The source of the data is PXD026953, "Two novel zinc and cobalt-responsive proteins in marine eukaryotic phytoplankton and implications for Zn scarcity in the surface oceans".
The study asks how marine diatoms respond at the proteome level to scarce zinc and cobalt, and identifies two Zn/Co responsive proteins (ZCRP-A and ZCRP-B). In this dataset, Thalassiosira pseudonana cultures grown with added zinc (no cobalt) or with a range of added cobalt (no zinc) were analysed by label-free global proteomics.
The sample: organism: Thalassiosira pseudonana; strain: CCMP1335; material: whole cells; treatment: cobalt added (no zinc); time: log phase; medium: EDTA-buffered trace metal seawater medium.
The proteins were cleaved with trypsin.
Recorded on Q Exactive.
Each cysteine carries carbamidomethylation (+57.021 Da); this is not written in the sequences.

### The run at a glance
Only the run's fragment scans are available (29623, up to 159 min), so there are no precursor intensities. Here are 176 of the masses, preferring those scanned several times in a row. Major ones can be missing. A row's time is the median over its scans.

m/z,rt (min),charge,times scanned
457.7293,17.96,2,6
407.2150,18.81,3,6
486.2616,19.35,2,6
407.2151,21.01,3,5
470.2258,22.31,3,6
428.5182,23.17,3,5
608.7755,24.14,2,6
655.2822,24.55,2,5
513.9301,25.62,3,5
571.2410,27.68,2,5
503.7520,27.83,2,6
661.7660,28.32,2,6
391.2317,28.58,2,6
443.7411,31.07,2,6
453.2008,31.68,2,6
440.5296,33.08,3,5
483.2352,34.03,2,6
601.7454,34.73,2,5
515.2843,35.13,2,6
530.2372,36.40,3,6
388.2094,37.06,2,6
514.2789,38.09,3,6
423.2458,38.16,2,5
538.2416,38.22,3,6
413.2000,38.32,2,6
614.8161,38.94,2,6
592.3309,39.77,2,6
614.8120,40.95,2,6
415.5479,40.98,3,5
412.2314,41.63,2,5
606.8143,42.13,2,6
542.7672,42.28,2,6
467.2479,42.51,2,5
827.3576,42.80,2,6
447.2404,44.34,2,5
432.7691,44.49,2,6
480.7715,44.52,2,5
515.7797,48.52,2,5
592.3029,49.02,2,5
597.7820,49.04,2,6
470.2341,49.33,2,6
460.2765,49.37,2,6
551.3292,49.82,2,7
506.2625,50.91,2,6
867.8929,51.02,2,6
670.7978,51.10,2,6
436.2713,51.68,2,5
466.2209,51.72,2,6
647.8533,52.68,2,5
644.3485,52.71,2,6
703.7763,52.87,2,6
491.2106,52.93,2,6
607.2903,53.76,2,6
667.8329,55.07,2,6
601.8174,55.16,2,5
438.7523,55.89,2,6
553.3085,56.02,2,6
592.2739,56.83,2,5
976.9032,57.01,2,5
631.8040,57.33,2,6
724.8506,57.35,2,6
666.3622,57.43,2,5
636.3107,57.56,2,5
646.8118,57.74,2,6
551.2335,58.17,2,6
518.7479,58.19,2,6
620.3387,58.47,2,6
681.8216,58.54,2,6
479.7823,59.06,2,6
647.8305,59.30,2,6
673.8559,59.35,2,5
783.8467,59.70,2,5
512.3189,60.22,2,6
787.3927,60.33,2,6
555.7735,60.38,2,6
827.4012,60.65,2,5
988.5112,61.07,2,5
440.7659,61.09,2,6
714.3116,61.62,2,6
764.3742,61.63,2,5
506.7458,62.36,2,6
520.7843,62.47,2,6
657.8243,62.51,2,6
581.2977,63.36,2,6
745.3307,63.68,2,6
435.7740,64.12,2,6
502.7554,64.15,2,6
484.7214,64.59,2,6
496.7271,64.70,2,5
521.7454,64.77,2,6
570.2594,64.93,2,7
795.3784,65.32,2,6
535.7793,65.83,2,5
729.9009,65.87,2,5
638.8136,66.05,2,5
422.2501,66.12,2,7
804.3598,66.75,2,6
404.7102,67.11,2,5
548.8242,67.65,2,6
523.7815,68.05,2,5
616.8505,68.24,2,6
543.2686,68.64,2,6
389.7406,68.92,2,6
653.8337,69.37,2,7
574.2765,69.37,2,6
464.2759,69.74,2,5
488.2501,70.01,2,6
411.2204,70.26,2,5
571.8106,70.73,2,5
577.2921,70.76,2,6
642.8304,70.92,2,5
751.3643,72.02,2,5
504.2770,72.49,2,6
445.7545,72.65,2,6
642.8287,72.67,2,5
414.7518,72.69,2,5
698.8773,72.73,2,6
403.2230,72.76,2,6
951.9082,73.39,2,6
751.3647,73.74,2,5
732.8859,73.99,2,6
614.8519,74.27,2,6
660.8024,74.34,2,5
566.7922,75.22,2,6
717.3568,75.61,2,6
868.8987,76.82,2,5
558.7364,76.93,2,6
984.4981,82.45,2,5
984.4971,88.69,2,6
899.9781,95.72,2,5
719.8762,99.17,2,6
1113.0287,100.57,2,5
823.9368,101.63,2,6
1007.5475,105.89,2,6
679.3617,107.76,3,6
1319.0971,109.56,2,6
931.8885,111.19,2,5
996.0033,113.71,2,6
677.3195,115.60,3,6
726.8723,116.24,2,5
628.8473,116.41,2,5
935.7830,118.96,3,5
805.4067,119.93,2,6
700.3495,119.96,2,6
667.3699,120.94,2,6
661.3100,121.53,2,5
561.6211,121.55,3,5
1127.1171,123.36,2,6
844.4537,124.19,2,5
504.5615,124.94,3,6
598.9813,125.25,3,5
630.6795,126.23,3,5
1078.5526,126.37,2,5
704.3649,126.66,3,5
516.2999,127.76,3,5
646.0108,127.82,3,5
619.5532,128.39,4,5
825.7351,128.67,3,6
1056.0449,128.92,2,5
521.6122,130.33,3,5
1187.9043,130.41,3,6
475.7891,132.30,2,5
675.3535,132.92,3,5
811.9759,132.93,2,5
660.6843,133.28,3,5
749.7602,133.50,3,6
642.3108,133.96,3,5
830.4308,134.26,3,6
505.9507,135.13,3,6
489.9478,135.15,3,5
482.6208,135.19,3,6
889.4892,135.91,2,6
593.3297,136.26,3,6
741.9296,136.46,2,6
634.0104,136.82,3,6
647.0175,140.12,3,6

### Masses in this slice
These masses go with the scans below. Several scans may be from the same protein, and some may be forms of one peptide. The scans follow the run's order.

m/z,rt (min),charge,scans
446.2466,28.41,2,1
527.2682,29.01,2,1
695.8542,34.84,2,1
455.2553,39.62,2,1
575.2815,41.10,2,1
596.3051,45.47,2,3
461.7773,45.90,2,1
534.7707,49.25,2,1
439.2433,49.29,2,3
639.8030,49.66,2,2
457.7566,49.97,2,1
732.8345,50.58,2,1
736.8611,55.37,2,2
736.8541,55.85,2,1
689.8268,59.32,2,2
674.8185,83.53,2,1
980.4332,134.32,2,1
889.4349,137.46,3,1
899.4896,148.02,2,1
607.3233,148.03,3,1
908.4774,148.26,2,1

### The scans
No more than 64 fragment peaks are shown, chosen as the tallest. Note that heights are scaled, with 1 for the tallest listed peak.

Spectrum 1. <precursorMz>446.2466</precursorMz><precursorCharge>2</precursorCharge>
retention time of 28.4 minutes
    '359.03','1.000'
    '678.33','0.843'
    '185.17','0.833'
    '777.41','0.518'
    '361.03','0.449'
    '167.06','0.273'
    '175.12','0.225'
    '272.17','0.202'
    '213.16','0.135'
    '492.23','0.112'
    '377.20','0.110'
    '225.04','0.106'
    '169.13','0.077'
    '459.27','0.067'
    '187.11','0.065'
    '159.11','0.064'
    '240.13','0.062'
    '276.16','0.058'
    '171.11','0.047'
First choice: IVSVDTEK as its M+1 isotope
Probability correct: 0.99
Protein: S1 motif domain-containing protein (THAPSDRAFT_21235, B8BU42, Thalassiosira pseudonana)
Ions assigned: 159.11: internal VS-CO; 185.17: a2; 187.11: internal VS; 213.16: b2; 276.16: y2; 377.20: y3; 492.23: y4; 678.33: y6; 777.41: y7

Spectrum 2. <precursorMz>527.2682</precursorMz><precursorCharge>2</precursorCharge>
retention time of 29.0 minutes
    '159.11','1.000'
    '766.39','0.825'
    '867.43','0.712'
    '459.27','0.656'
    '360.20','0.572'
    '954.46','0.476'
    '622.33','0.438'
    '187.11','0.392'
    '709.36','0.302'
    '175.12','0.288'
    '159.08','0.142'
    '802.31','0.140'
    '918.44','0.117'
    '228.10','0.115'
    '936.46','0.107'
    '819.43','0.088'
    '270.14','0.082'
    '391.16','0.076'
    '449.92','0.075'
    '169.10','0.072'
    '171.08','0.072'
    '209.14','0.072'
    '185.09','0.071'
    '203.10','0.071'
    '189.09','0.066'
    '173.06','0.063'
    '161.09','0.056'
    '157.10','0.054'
First choice: VSTGSYVANR
Probability correct: 0.99
Protein: Proteasome subunit beta (PSB6, B8BZW7, Thalassiosira pseudonana)
Ions assigned: 159.08: internal TG; 159.11: a2; 161.09: internal ST-CO; 169.10: b2-H2O; 171.08: internal ST-H2O; 175.12: y1; 187.11: b2; 189.09: internal ST; 270.14: b3-H2O; 360.20: y3; 459.27: y4; 622.33: y5; 709.36: y6; 766.39: y7; 867.43: y8; 954.46: y9

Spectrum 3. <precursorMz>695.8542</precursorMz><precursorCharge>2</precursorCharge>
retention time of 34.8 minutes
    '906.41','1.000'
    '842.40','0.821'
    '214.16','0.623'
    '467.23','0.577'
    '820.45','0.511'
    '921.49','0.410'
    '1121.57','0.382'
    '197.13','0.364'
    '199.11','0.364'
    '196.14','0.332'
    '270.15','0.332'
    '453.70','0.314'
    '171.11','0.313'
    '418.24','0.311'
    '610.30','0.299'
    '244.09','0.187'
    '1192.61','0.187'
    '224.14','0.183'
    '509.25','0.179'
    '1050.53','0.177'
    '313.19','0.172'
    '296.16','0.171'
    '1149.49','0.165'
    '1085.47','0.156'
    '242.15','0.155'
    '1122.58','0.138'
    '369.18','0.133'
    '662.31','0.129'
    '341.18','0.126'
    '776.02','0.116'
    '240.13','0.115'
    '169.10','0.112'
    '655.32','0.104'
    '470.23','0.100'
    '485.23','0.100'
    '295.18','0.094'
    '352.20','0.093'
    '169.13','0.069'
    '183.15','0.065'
First choice: TPAAETPITSSTSK
Probability correct: 0.99
Protein: Calcyclin-binding protein (THAPSDRAFT_bd804, B8LED0, Thalassiosira pseudonana)
Ions assigned: 171.11: a2; 199.11: b2; 240.13: internal PAA; 242.15: a3; 270.15: b3; 313.19: a4; 341.18: b4; 369.18: internal PAAE; 470.23: b5; 509.25: y5; 610.30: y6; 820.45: y8; 921.49: y9; 1050.53: y10; 1121.57: y11; 1192.61: y12

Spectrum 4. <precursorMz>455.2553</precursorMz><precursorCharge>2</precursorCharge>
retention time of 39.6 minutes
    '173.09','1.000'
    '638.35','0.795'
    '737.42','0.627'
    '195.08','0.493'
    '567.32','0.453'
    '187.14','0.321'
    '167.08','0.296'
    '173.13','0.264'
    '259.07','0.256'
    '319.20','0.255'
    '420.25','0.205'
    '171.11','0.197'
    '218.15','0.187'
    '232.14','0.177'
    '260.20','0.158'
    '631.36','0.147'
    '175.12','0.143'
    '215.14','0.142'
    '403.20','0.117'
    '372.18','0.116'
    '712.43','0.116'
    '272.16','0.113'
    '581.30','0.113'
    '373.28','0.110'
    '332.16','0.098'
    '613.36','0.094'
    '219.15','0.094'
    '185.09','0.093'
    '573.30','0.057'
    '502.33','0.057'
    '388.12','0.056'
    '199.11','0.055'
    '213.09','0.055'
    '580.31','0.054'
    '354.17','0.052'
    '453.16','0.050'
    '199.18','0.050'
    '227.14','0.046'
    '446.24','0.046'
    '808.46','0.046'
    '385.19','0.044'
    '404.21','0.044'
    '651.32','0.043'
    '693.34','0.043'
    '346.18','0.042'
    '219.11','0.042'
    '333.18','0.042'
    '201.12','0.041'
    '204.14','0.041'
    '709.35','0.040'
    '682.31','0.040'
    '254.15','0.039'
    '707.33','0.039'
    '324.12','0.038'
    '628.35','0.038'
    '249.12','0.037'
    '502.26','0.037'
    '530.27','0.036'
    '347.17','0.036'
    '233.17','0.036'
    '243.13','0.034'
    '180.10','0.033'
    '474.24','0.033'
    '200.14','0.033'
First choice: TAVAFTTAK
Probability correct: 0.99
Protein: Uncharacterized protein (THAPSDRAFT_24034, B8C8H0, Thalassiosira pseudonana)
Ions assigned: 171.11: internal AV; 173.09: b2; 200.14: y2-H2O; 201.12: y2-NH3; 218.15: y2; 219.11: internal AF; 249.12: internal FT; 254.15: b3-H2O; 272.16: b3; 319.20: y3; 420.25: y4; 567.32: y5; 573.30: b6-H2O; 638.35: y6; 737.42: y7; 808.46: y8

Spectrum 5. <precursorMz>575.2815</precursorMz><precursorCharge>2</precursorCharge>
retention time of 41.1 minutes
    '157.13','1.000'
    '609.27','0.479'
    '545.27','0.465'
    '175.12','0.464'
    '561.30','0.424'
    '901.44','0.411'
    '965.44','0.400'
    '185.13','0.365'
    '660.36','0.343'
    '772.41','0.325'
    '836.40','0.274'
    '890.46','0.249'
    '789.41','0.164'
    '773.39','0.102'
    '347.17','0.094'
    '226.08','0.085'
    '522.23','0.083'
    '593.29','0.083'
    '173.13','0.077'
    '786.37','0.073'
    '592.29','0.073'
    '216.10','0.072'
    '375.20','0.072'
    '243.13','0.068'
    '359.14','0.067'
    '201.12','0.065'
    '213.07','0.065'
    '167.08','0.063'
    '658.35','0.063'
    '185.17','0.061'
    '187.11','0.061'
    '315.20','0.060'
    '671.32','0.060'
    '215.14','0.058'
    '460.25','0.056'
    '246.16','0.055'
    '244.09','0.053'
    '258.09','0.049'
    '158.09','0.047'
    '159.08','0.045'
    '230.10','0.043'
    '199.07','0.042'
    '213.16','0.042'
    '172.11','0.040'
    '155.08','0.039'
First choice: AIENLSM[Oxidation]EAR
Probability correct: 0.99
Protein: 3-isopropylmalate dehydratase (LEU2, B8CEE0, Thalassiosira pseudonana)
Ions assigned: 157.13: a2; 158.09: y1-NH3; 173.13: internal LS-CO; 175.12: y1; 185.13: b2; 201.12: internal LS; 215.14: internal IE-CO; 216.10: internal EN-CO; 226.08: internal EN-H2O; 243.13: internal IE; 244.09: internal EN; 246.16: y2; 375.20: y3; 522.23: y4; 545.27: y5-CH4SO; 609.27: y5; 658.35: y6-CH4SO; 836.40: y7; 901.44: y8-CH4SO; 965.44: y8

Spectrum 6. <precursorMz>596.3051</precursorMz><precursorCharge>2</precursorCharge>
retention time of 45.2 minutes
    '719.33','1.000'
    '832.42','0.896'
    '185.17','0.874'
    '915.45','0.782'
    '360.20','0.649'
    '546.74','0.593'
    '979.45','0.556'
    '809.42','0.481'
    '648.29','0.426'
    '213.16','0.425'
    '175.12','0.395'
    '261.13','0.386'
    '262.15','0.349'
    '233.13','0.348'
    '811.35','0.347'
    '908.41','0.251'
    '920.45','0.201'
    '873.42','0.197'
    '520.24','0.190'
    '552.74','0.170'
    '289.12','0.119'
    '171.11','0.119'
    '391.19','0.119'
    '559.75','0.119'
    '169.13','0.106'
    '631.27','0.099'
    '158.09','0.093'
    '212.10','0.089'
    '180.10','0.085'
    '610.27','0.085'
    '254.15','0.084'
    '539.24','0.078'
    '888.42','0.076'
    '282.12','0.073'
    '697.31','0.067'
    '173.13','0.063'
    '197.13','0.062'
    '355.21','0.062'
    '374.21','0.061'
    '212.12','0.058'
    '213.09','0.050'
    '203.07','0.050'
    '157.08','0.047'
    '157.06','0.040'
First choice: VIM[Oxidation]LAQEESR
Probability correct: 0.99
Protein: ATP-binding subunit of Clp protease (clpC, A0T102, Thalassiosira pseudonana)
Ions assigned: 158.09: y1-NH3; 175.12: y1; 185.17: a2; 213.16: b2; 233.13: internal IM[Oxidation]-CO; 261.13: internal IM[Oxidation]; 262.15: y2; 360.20: b3; 374.21: internal IM[Oxidation]L; 391.19: y3; 520.24: y4; 631.27: y5-NH3; 648.29: y5; 719.33: y6; 832.42: y7; 915.45: y8-CH4SO; 979.45: y8

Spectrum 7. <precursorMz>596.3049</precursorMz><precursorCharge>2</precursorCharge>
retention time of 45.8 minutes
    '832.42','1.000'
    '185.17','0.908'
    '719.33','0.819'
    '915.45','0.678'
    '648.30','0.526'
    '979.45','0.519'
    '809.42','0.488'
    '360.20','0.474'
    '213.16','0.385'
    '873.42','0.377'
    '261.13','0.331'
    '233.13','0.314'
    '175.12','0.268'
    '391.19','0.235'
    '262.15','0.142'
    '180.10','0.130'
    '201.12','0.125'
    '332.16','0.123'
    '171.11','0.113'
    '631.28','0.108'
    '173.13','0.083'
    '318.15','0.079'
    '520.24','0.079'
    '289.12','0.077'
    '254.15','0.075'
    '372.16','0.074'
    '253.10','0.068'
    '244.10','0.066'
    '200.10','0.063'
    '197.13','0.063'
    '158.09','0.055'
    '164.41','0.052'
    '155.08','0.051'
Same precursor as scan 6. The peaks in common include that scan's y1, y2, y3, y4, y5, y6, y7 and y8.
First choice: VIM[Oxidation]LAQEESR
Probability correct: 0.99
Protein: ATP-binding subunit of Clp protease (clpC, A0T102, Thalassiosira pseudonana)
Ions assigned: 158.09: y1-NH3; 175.12: y1; 185.17: a2; 200.10: internal AQ; 213.16: b2; 233.13: internal IM[Oxidation]-CO; 261.13: internal IM[Oxidation]; 262.15: y2; 332.16: internal M[Oxidation]LA; 360.20: b3; 391.19: y3; 520.24: y4; 648.30: y5; 719.33: y6; 832.42: y7; 915.45: y8-CH4SO; 979.45: y8

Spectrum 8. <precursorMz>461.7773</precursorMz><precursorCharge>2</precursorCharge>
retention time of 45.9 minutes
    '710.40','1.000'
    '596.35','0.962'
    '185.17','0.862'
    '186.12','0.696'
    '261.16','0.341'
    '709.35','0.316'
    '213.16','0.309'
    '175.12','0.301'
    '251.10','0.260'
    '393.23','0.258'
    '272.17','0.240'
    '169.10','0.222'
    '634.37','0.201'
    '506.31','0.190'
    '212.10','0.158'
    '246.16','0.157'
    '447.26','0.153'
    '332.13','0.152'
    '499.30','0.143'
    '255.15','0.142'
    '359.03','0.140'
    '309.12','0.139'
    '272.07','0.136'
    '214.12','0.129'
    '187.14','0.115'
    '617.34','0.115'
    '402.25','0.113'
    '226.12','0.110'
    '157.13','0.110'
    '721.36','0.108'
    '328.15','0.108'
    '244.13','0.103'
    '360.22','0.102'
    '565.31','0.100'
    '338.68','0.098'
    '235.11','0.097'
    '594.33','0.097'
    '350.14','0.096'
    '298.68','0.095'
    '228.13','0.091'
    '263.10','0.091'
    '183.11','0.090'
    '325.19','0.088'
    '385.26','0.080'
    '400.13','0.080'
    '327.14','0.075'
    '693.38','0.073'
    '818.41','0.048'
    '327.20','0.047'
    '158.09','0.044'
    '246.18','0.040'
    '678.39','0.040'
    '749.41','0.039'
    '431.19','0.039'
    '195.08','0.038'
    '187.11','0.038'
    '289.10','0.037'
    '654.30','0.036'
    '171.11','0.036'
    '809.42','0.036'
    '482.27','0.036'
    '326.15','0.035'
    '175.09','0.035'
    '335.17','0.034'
First choice: VINPNIPR
Probability correct: 0.99
Protein: Uncharacterized protein (THAPSDRAFT_22027, B8BWJ6, Thalassiosira pseudonana)
Ions assigned: 158.09: y1-NH3; 175.12: y1; 185.17: a2; 212.10: internal NP; 213.16: b2; 228.13: internal IN; 255.15: y2-NH3; 272.17: y2; 298.68: y5++; 325.19: internal INP; 326.15: internal NPN; 327.20: b3; 385.26: y3; 482.27: y4-NH3; 499.30: y4; 596.35: y5; 710.40: y6

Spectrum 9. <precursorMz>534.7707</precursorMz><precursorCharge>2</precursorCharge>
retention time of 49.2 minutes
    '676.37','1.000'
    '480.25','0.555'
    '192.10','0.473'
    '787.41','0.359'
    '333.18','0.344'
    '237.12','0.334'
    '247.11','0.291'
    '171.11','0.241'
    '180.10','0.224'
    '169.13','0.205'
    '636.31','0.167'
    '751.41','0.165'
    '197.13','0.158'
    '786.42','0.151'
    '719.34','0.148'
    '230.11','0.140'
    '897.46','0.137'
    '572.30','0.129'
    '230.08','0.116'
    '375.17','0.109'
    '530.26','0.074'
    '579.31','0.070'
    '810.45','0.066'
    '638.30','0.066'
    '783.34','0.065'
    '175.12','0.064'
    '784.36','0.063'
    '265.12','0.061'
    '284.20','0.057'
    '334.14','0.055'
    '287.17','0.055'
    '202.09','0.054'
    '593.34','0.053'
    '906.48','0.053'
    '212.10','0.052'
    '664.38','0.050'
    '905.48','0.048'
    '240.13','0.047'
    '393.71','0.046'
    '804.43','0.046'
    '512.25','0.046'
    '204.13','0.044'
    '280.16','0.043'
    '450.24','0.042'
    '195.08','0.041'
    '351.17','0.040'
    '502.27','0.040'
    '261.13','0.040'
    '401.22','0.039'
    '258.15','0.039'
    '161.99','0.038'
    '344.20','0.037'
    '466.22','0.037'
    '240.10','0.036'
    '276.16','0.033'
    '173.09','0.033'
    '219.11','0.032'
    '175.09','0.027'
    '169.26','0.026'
First choice: YTQPVFGEK
Probability correct: 0.99
Protein: Uncharacterized protein (THAPSDRAFT_21414, B8BV60, Thalassiosira pseudonana)
Ions assigned: 169.13: internal PV-CO; 197.13: internal PV; 212.10: internal TQ-H2O; 230.11: internal TQ; 237.12: a2; 247.11: b2-H2O; 258.15: y2-H2O; 265.12: b2; 276.16: y2; 333.18: y3; 334.14: internal FGE; 344.20: internal PVF; 375.17: b3-H2O; 393.71: y7-H2O++; 480.25: y4; 530.26: internal PVFGE; 579.31: y5; 676.37: y6; 719.34: b6-NH3; 786.42: y7-H2O; 787.41: y7-NH3; 804.43: y7; 905.48: y8; 906.48: y8 M+1

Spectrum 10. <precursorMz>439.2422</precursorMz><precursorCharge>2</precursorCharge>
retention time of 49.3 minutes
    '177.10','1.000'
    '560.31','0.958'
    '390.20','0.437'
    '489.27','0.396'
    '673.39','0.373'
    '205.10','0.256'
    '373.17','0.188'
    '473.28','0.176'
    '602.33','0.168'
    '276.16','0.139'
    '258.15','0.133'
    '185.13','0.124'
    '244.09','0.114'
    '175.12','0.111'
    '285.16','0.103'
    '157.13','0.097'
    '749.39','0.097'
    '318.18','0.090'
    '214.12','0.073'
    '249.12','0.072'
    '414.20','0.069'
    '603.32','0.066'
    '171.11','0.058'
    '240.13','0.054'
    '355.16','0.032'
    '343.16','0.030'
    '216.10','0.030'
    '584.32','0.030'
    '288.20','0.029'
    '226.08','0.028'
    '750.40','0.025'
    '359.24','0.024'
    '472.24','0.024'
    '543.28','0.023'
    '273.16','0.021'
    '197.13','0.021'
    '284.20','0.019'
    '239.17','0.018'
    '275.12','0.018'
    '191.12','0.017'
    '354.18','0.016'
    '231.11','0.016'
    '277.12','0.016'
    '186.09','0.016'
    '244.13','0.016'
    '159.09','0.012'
First choice: GFIAVNEK
Probability correct: 0.99
Protein: Dihydrolipoyl dehydrogenase (DLDH2, B8LC90, Thalassiosira pseudonana)
Ions assigned: 157.13: internal IA-CO; 171.11: internal AV; 177.10: a2; 185.13: internal IA; 205.10: b2; 214.12: internal VN; 216.10: internal NE-CO; 226.08: internal NE-H2O; 244.09: internal NE; 258.15: y2-H2O; 276.16: y2; 284.20: internal IAV; 285.16: internal AVN; 318.18: b3; 343.16: internal VNE; 373.17: y3-NH3; 390.20: y3; 414.20: internal AVNE; 472.24: y4-NH3; 489.27: y4; 543.28: y5-NH3; 560.31: y5; 584.32: b6-H2O; 602.33: b6; 673.39: y6

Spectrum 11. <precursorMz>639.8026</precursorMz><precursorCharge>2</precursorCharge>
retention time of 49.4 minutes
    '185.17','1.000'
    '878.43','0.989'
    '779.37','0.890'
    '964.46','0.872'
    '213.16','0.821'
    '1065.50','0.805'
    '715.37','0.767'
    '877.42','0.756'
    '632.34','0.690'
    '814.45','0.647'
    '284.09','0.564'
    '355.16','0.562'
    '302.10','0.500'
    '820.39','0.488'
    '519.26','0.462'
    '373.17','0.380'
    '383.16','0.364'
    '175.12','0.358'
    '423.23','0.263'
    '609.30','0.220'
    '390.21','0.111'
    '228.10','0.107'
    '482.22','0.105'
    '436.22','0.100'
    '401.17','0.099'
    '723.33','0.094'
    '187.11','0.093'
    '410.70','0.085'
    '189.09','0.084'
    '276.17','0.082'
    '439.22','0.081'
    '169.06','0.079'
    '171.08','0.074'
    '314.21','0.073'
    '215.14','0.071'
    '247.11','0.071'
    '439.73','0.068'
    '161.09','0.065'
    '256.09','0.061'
First choice: EGDVVM[Oxidation]LENTR
Probability correct: 0.99
Protein: Phosphoglycerate kinase (PGK3, B8LCH6, Thalassiosira pseudonana)
Ions assigned: 169.06: b2-H2O; 175.12: y1; 276.17: y2; 284.09: b3-H2O; 302.10: b3; 373.17: a4; 383.16: b4-H2O; 390.21: y3; 401.17: b4; 439.73: y7++; 519.26: y4; 632.34: y5; 715.37: y6-CH4SO; 779.37: y6; 814.45: y7-CH4SO; 878.43: y7
Probable co-eluting peptide: VLTSGPNGEFTR [z=2] - 213.16: b2; 314.21: b3; 423.23: y3; 609.30: y5; 820.39: y7; 877.42: y8; 964.46: y9; 1065.50: y10

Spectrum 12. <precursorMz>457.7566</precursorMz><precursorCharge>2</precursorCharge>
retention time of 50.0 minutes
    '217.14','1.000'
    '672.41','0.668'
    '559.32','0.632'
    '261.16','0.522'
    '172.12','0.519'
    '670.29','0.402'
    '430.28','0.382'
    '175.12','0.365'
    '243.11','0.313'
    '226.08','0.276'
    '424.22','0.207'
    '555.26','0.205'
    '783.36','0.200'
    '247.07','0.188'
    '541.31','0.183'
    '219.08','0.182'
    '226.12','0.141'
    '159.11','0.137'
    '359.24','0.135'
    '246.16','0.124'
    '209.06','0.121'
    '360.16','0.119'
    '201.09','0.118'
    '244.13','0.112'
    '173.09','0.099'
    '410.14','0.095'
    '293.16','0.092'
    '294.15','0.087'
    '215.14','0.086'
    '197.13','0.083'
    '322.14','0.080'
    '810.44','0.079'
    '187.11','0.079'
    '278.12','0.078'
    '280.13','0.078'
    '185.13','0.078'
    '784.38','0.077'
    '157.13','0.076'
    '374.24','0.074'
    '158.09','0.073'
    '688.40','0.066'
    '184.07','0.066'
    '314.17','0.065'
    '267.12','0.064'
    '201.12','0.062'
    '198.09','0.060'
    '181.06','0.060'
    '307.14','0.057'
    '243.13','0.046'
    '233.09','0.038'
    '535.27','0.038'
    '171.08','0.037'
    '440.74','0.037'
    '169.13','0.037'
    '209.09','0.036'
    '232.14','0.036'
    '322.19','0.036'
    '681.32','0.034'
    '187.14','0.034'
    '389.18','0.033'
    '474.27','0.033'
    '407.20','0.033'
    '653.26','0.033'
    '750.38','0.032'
First choice: NQLEALAR
Probability correct: 0.99
Protein: Plant like protein (THAPSDRAFT_1909, B8BS98, Thalassiosira pseudonana)
Ions assigned: 158.09: y1-NH3; 175.12: y1; 226.08: b2-NH3; 243.11: b2; 246.16: y2; 314.17: internal LEA; 359.24: y3; 430.28: y4; 541.31: y5-H2O; 559.32: y5; 672.41: y6

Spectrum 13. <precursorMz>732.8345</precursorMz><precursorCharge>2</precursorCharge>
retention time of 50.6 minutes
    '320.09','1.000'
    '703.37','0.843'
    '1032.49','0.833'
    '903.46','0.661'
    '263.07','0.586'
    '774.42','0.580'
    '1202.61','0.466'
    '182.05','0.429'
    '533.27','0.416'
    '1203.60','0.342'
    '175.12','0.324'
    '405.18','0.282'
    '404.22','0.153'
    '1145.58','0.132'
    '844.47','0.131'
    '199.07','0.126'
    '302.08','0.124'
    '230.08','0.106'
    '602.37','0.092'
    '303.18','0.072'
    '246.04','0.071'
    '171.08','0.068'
First choice: DM[Oxidation]GLEEAGIETQR
Probability correct: 0.99
Protein: Dihydrolipoyl dehydrogenase (DLDH2, B8LC90, Thalassiosira pseudonana)
Ions assigned: 175.12: y1; 199.07: b2-CH4SO; 263.07: b2; 302.08: b3-H2O; 303.18: y2; 320.09: b3; 404.22: y3; 533.27: y4; 703.37: y6; 774.42: y7; 903.46: y8; 1032.49: y9; 1145.58: y10; 1202.61: y11

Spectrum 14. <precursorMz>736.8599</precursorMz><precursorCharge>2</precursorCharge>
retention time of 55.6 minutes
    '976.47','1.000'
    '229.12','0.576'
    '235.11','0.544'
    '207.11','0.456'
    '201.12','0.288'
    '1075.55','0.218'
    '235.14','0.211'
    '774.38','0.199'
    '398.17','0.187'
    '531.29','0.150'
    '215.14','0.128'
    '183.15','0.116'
First choice: AYYVTTQDENLR
Probability correct: 0.90
Protein: Uncharacterized protein (THAPSDRAFT_21414, B8BV60, Thalassiosira pseudonana)
Ions assigned: 201.12: internal VT; 207.11: a2; 235.11: b2; 398.17: b3; 531.29: y4; 774.38: y6; 976.47: y8; 1075.55: y9

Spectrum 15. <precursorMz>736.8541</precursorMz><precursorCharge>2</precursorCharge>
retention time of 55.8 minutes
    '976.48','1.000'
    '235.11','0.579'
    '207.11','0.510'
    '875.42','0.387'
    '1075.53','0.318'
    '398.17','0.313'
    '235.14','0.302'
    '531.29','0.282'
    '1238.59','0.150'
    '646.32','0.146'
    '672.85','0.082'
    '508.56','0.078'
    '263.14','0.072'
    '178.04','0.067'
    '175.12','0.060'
Same precursor as scan 14 and at about the same time. The peaks in common include scan 14's b2, b3, y4, y8 and y9.
First choice: AYYVTTQDENLR
Probability correct: 0.99
Protein: Uncharacterized protein (THAPSDRAFT_21414, B8BV60, Thalassiosira pseudonana)
Ions assigned: 175.12: y1; 207.11: a2; 235.11: b2; 235.14: internal YV-CO; 263.14: internal YV; 398.17: b3; 531.29: y4; 646.32: y5; 875.42: y7; 976.48: y8; 1075.53: y9; 1238.59: y10

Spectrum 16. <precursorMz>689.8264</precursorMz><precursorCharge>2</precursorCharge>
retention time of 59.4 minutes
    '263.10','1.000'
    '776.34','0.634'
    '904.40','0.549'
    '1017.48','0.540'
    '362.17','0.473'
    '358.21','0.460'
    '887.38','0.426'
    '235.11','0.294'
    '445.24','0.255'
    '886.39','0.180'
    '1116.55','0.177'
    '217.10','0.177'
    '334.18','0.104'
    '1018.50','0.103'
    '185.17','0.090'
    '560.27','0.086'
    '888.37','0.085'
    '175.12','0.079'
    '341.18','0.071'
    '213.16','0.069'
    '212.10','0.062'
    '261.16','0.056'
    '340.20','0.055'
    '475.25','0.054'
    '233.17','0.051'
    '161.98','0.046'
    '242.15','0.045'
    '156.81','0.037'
First choice: FDVLQSEDSPNK
Probability correct: 0.99
Protein: ABM domain-containing protein (THAPSDRAFT_bd298, B8LE22, Thalassiosira pseudonana)
Ions assigned: 185.17: internal VL-CO; 212.10: internal PN; 213.16: internal VL; 235.11: a2; 242.15: internal LQ; 261.16: y2; 263.10: b2; 334.18: a3; 340.20: y3-H2O; 341.18: y3-NH3; 358.21: y3; 362.17: b3; 445.24: y4; 475.25: b4; 560.27: y5; 776.34: y7; 886.39: y8-H2O; 887.38: y8-NH3; 904.40: y8; 1017.48: y9; 1116.55: y10

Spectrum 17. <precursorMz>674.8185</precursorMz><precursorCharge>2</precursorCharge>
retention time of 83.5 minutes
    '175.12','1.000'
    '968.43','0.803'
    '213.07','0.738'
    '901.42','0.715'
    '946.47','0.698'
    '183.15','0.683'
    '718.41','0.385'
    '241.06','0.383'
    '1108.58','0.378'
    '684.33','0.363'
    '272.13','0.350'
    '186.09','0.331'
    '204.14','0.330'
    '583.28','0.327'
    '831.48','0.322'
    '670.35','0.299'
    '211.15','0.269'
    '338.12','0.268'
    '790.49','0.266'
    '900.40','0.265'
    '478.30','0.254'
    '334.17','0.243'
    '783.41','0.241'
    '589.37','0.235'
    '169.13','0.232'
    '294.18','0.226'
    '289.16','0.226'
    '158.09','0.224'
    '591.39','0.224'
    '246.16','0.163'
First choice: none found

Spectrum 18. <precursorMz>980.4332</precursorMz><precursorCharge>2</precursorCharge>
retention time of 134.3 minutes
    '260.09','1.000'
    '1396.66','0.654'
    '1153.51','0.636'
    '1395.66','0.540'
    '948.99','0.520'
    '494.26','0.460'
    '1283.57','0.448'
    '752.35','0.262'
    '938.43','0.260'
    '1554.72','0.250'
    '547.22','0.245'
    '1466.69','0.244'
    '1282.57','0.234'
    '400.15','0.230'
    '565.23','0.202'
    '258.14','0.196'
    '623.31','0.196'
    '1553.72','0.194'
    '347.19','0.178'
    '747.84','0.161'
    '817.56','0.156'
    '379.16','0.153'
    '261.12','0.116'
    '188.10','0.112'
First choice: SGDFSALESQWEEFAEK
Probability correct: 0.99
Protein: Uncharacterized protein (THAPSDRAFT_24034, B8C8H0, Thalassiosira pseudonana)
Ions assigned: 258.14: y2-H2O; 260.09: b3; 347.19: y3; 494.26: y4; 547.22: b6-H2O; 565.23: b6; 623.31: y5; 752.35: y6; 938.43: y7; 1153.51: y9; 1282.57: y10; 1395.66: y11; 1396.66: y11 M+1; 1466.69: y12; 1553.72: y13; 1554.72: y13 M+1

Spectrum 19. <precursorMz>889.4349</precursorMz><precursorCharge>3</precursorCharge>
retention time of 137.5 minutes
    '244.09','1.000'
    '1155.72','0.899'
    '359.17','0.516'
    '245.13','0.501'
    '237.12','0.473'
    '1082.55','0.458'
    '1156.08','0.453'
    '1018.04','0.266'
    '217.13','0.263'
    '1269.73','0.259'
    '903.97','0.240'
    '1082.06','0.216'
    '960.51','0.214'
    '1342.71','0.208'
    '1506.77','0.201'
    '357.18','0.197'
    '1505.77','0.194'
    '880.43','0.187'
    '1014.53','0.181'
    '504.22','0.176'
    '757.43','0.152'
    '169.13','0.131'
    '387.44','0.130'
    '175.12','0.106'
First choice: DQLM[Oxidation]ENLTSLYQSIEQNRPSGVK
Probability correct: 0.90
Protein: Large ribosomal subunit protein uL1c (rpl1, A0T0Q6, Thalassiosira pseudonana)
Ions assigned: 244.09: b2; 357.18: b3; 504.22: b4; 757.43: y7; 903.97: y16++; 960.51: y17++; 1014.53: y9; 1082.06: y19++; 1082.55: y19++ M+1; 1342.71: y12; 1505.77: y13; 1506.77: y13 M+1

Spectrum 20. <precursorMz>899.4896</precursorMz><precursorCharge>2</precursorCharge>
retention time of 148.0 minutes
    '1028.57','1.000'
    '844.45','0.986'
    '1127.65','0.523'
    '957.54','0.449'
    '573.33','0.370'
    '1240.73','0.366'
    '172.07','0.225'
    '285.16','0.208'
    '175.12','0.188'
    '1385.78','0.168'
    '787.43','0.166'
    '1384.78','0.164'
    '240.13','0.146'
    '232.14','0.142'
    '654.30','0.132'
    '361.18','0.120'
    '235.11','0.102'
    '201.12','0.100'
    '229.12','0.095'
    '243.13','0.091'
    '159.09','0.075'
First choice: GNLEGSLVALGVDIVEGR
Probability correct: 0.99
Protein: Dihydrolipoyl dehydrogenase (DLDH2, B8LC90, Thalassiosira pseudonana)
Ions assigned: 172.07: b2; 175.12: y1; 201.12: internal SL; 229.12: internal DI; 232.14: y2; 243.13: internal LE; 285.16: b3; 361.18: y3; 573.33: y5; 787.43: y7; 844.45: y8; 957.54: y9; 1028.57: y10; 1127.65: y11; 1240.73: y12; 1384.78: y14; 1385.78: y14 M+1

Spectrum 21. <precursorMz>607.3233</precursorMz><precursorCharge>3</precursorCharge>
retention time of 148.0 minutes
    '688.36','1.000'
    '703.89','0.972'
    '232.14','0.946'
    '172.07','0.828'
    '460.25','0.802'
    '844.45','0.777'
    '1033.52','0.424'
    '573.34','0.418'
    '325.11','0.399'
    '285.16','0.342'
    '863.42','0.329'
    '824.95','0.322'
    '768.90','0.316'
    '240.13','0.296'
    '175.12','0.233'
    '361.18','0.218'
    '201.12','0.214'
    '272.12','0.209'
Relative to scan 20, this peptide measures about 21.98 Da heavier. Shared peaks include that scan's b2, b3, y1, y2, y3, y5 and y8.
First choice: GNLEGSLVALGVDIVEGR plus a sodium ion in place of a proton (+21.982 Da), site not determined
Probability correct: 0.90
Protein: Dihydrolipoyl dehydrogenase (DLDH2, B8LC90, Thalassiosira pseudonana)
Ions assigned: 172.07: b2; 175.12: y1; 201.12: internal SL; 232.14: y2; 272.12: internal GVD; 285.16: b3; 361.18: y3; 460.25: y4; 573.34: y5; 688.36: y6; 824.95: y16++; 844.45: y8; 863.42: b9; 1033.52: b11

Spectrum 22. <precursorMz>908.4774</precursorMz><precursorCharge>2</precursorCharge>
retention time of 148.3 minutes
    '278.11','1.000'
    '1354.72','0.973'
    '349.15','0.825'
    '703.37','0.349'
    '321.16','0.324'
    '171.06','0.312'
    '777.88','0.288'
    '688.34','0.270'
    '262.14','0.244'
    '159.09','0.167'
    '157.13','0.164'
First choice: YGGAITAALFLTEFVDK
Probability correct: 0.90
Protein: Cytosol aminopeptidase domain-containing protein (THAPSDRAFT_29314, B8C861, Thalassiosira pseudonana)
Ions assigned: 262.14: y2; 278.11: b3; 321.16: a4; 349.15: b4; 1354.72: y12

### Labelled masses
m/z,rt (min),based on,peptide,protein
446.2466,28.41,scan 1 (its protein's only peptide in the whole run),IVSVDTEK as its M+1 isotope,S1 motif domain-containing protein (B8BU42) (rests on one peptide)
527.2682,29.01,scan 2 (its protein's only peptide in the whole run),VSTGSYVANR,PSB6 (rests on one peptide)
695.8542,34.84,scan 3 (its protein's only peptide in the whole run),TPAAETPITSSTSK,Calcyclin-binding protein (B8LED0) (rests on one peptide)
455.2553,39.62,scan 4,TAVAFTTAK,Uncharacterized protein (B8C8H0)
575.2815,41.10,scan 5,AIENLSM[Oxidation]EAR,LEU2
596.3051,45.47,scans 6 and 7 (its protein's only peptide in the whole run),VIM[Oxidation]LAQEESR,clpC (rests on one peptide)
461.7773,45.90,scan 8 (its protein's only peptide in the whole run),VINPNIPR,Uncharacterized protein (B8BWJ6) (rests on one peptide)
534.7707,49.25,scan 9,YTQPVFGEK,Uncharacterized protein (B8BV60)
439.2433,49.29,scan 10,GFIAVNEK,DLDH2
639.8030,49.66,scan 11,EGDVVM[Oxidation]LENTR,PGK3
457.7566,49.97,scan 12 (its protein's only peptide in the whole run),NQLEALAR,Plant like protein (B8BS98) (rests on one peptide)
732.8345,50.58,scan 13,DM[Oxidation]GLEEAGIETQR,DLDH2
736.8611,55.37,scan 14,AYYVTTQDENLR,Uncharacterized protein (B8BV60)
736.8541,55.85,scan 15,AYYVTTQDENLR,Uncharacterized protein (B8BV60)
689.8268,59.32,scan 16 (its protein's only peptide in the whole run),FDVLQSEDSPNK,ABM domain-containing protein (B8LE22) (rests on one peptide)
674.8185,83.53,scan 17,unassigned,-
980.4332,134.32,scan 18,SGDFSALESQWEEFAEK,Uncharacterized protein (B8C8H0)
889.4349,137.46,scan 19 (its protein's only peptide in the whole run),DQLM[Oxidation]ENLTSLYQSIEQNRPSGVK,rpl1 (rests on one peptide)
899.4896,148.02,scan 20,GNLEGSLVALGVDIVEGR,DLDH2
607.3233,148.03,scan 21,GNLEGSLVALGVDIVEGR with a sodium ion in place of a proton (+21.982 Da) (unlocalised),DLDH2
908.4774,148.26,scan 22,YGGAITAALFLTEFVDK,Cytosol aminopeptidase domain-containing protein (B8C861)

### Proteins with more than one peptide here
- Scans 4 and 18: 2 peptides of Uncharacterized protein (THAPSDRAFT_24034, B8C8H0, Thalassiosira pseudonana). These scans cover residues 73-81 and 176-192 of its 221 residues.
- Scans 9, 14 and 15: 2 peptides of Uncharacterized protein (THAPSDRAFT_21414, B8BV60, Thalassiosira pseudonana). These scans cover residues 188-199 and 467-475 of its 926 residues.
- Scans 10, 13, 20 and 21: 3 peptides of Dihydrolipoyl dehydrogenase (DLDH2, B8LC90, Thalassiosira pseudonana). These scans cover residues 140-157 and 301-321 of its 498 residues.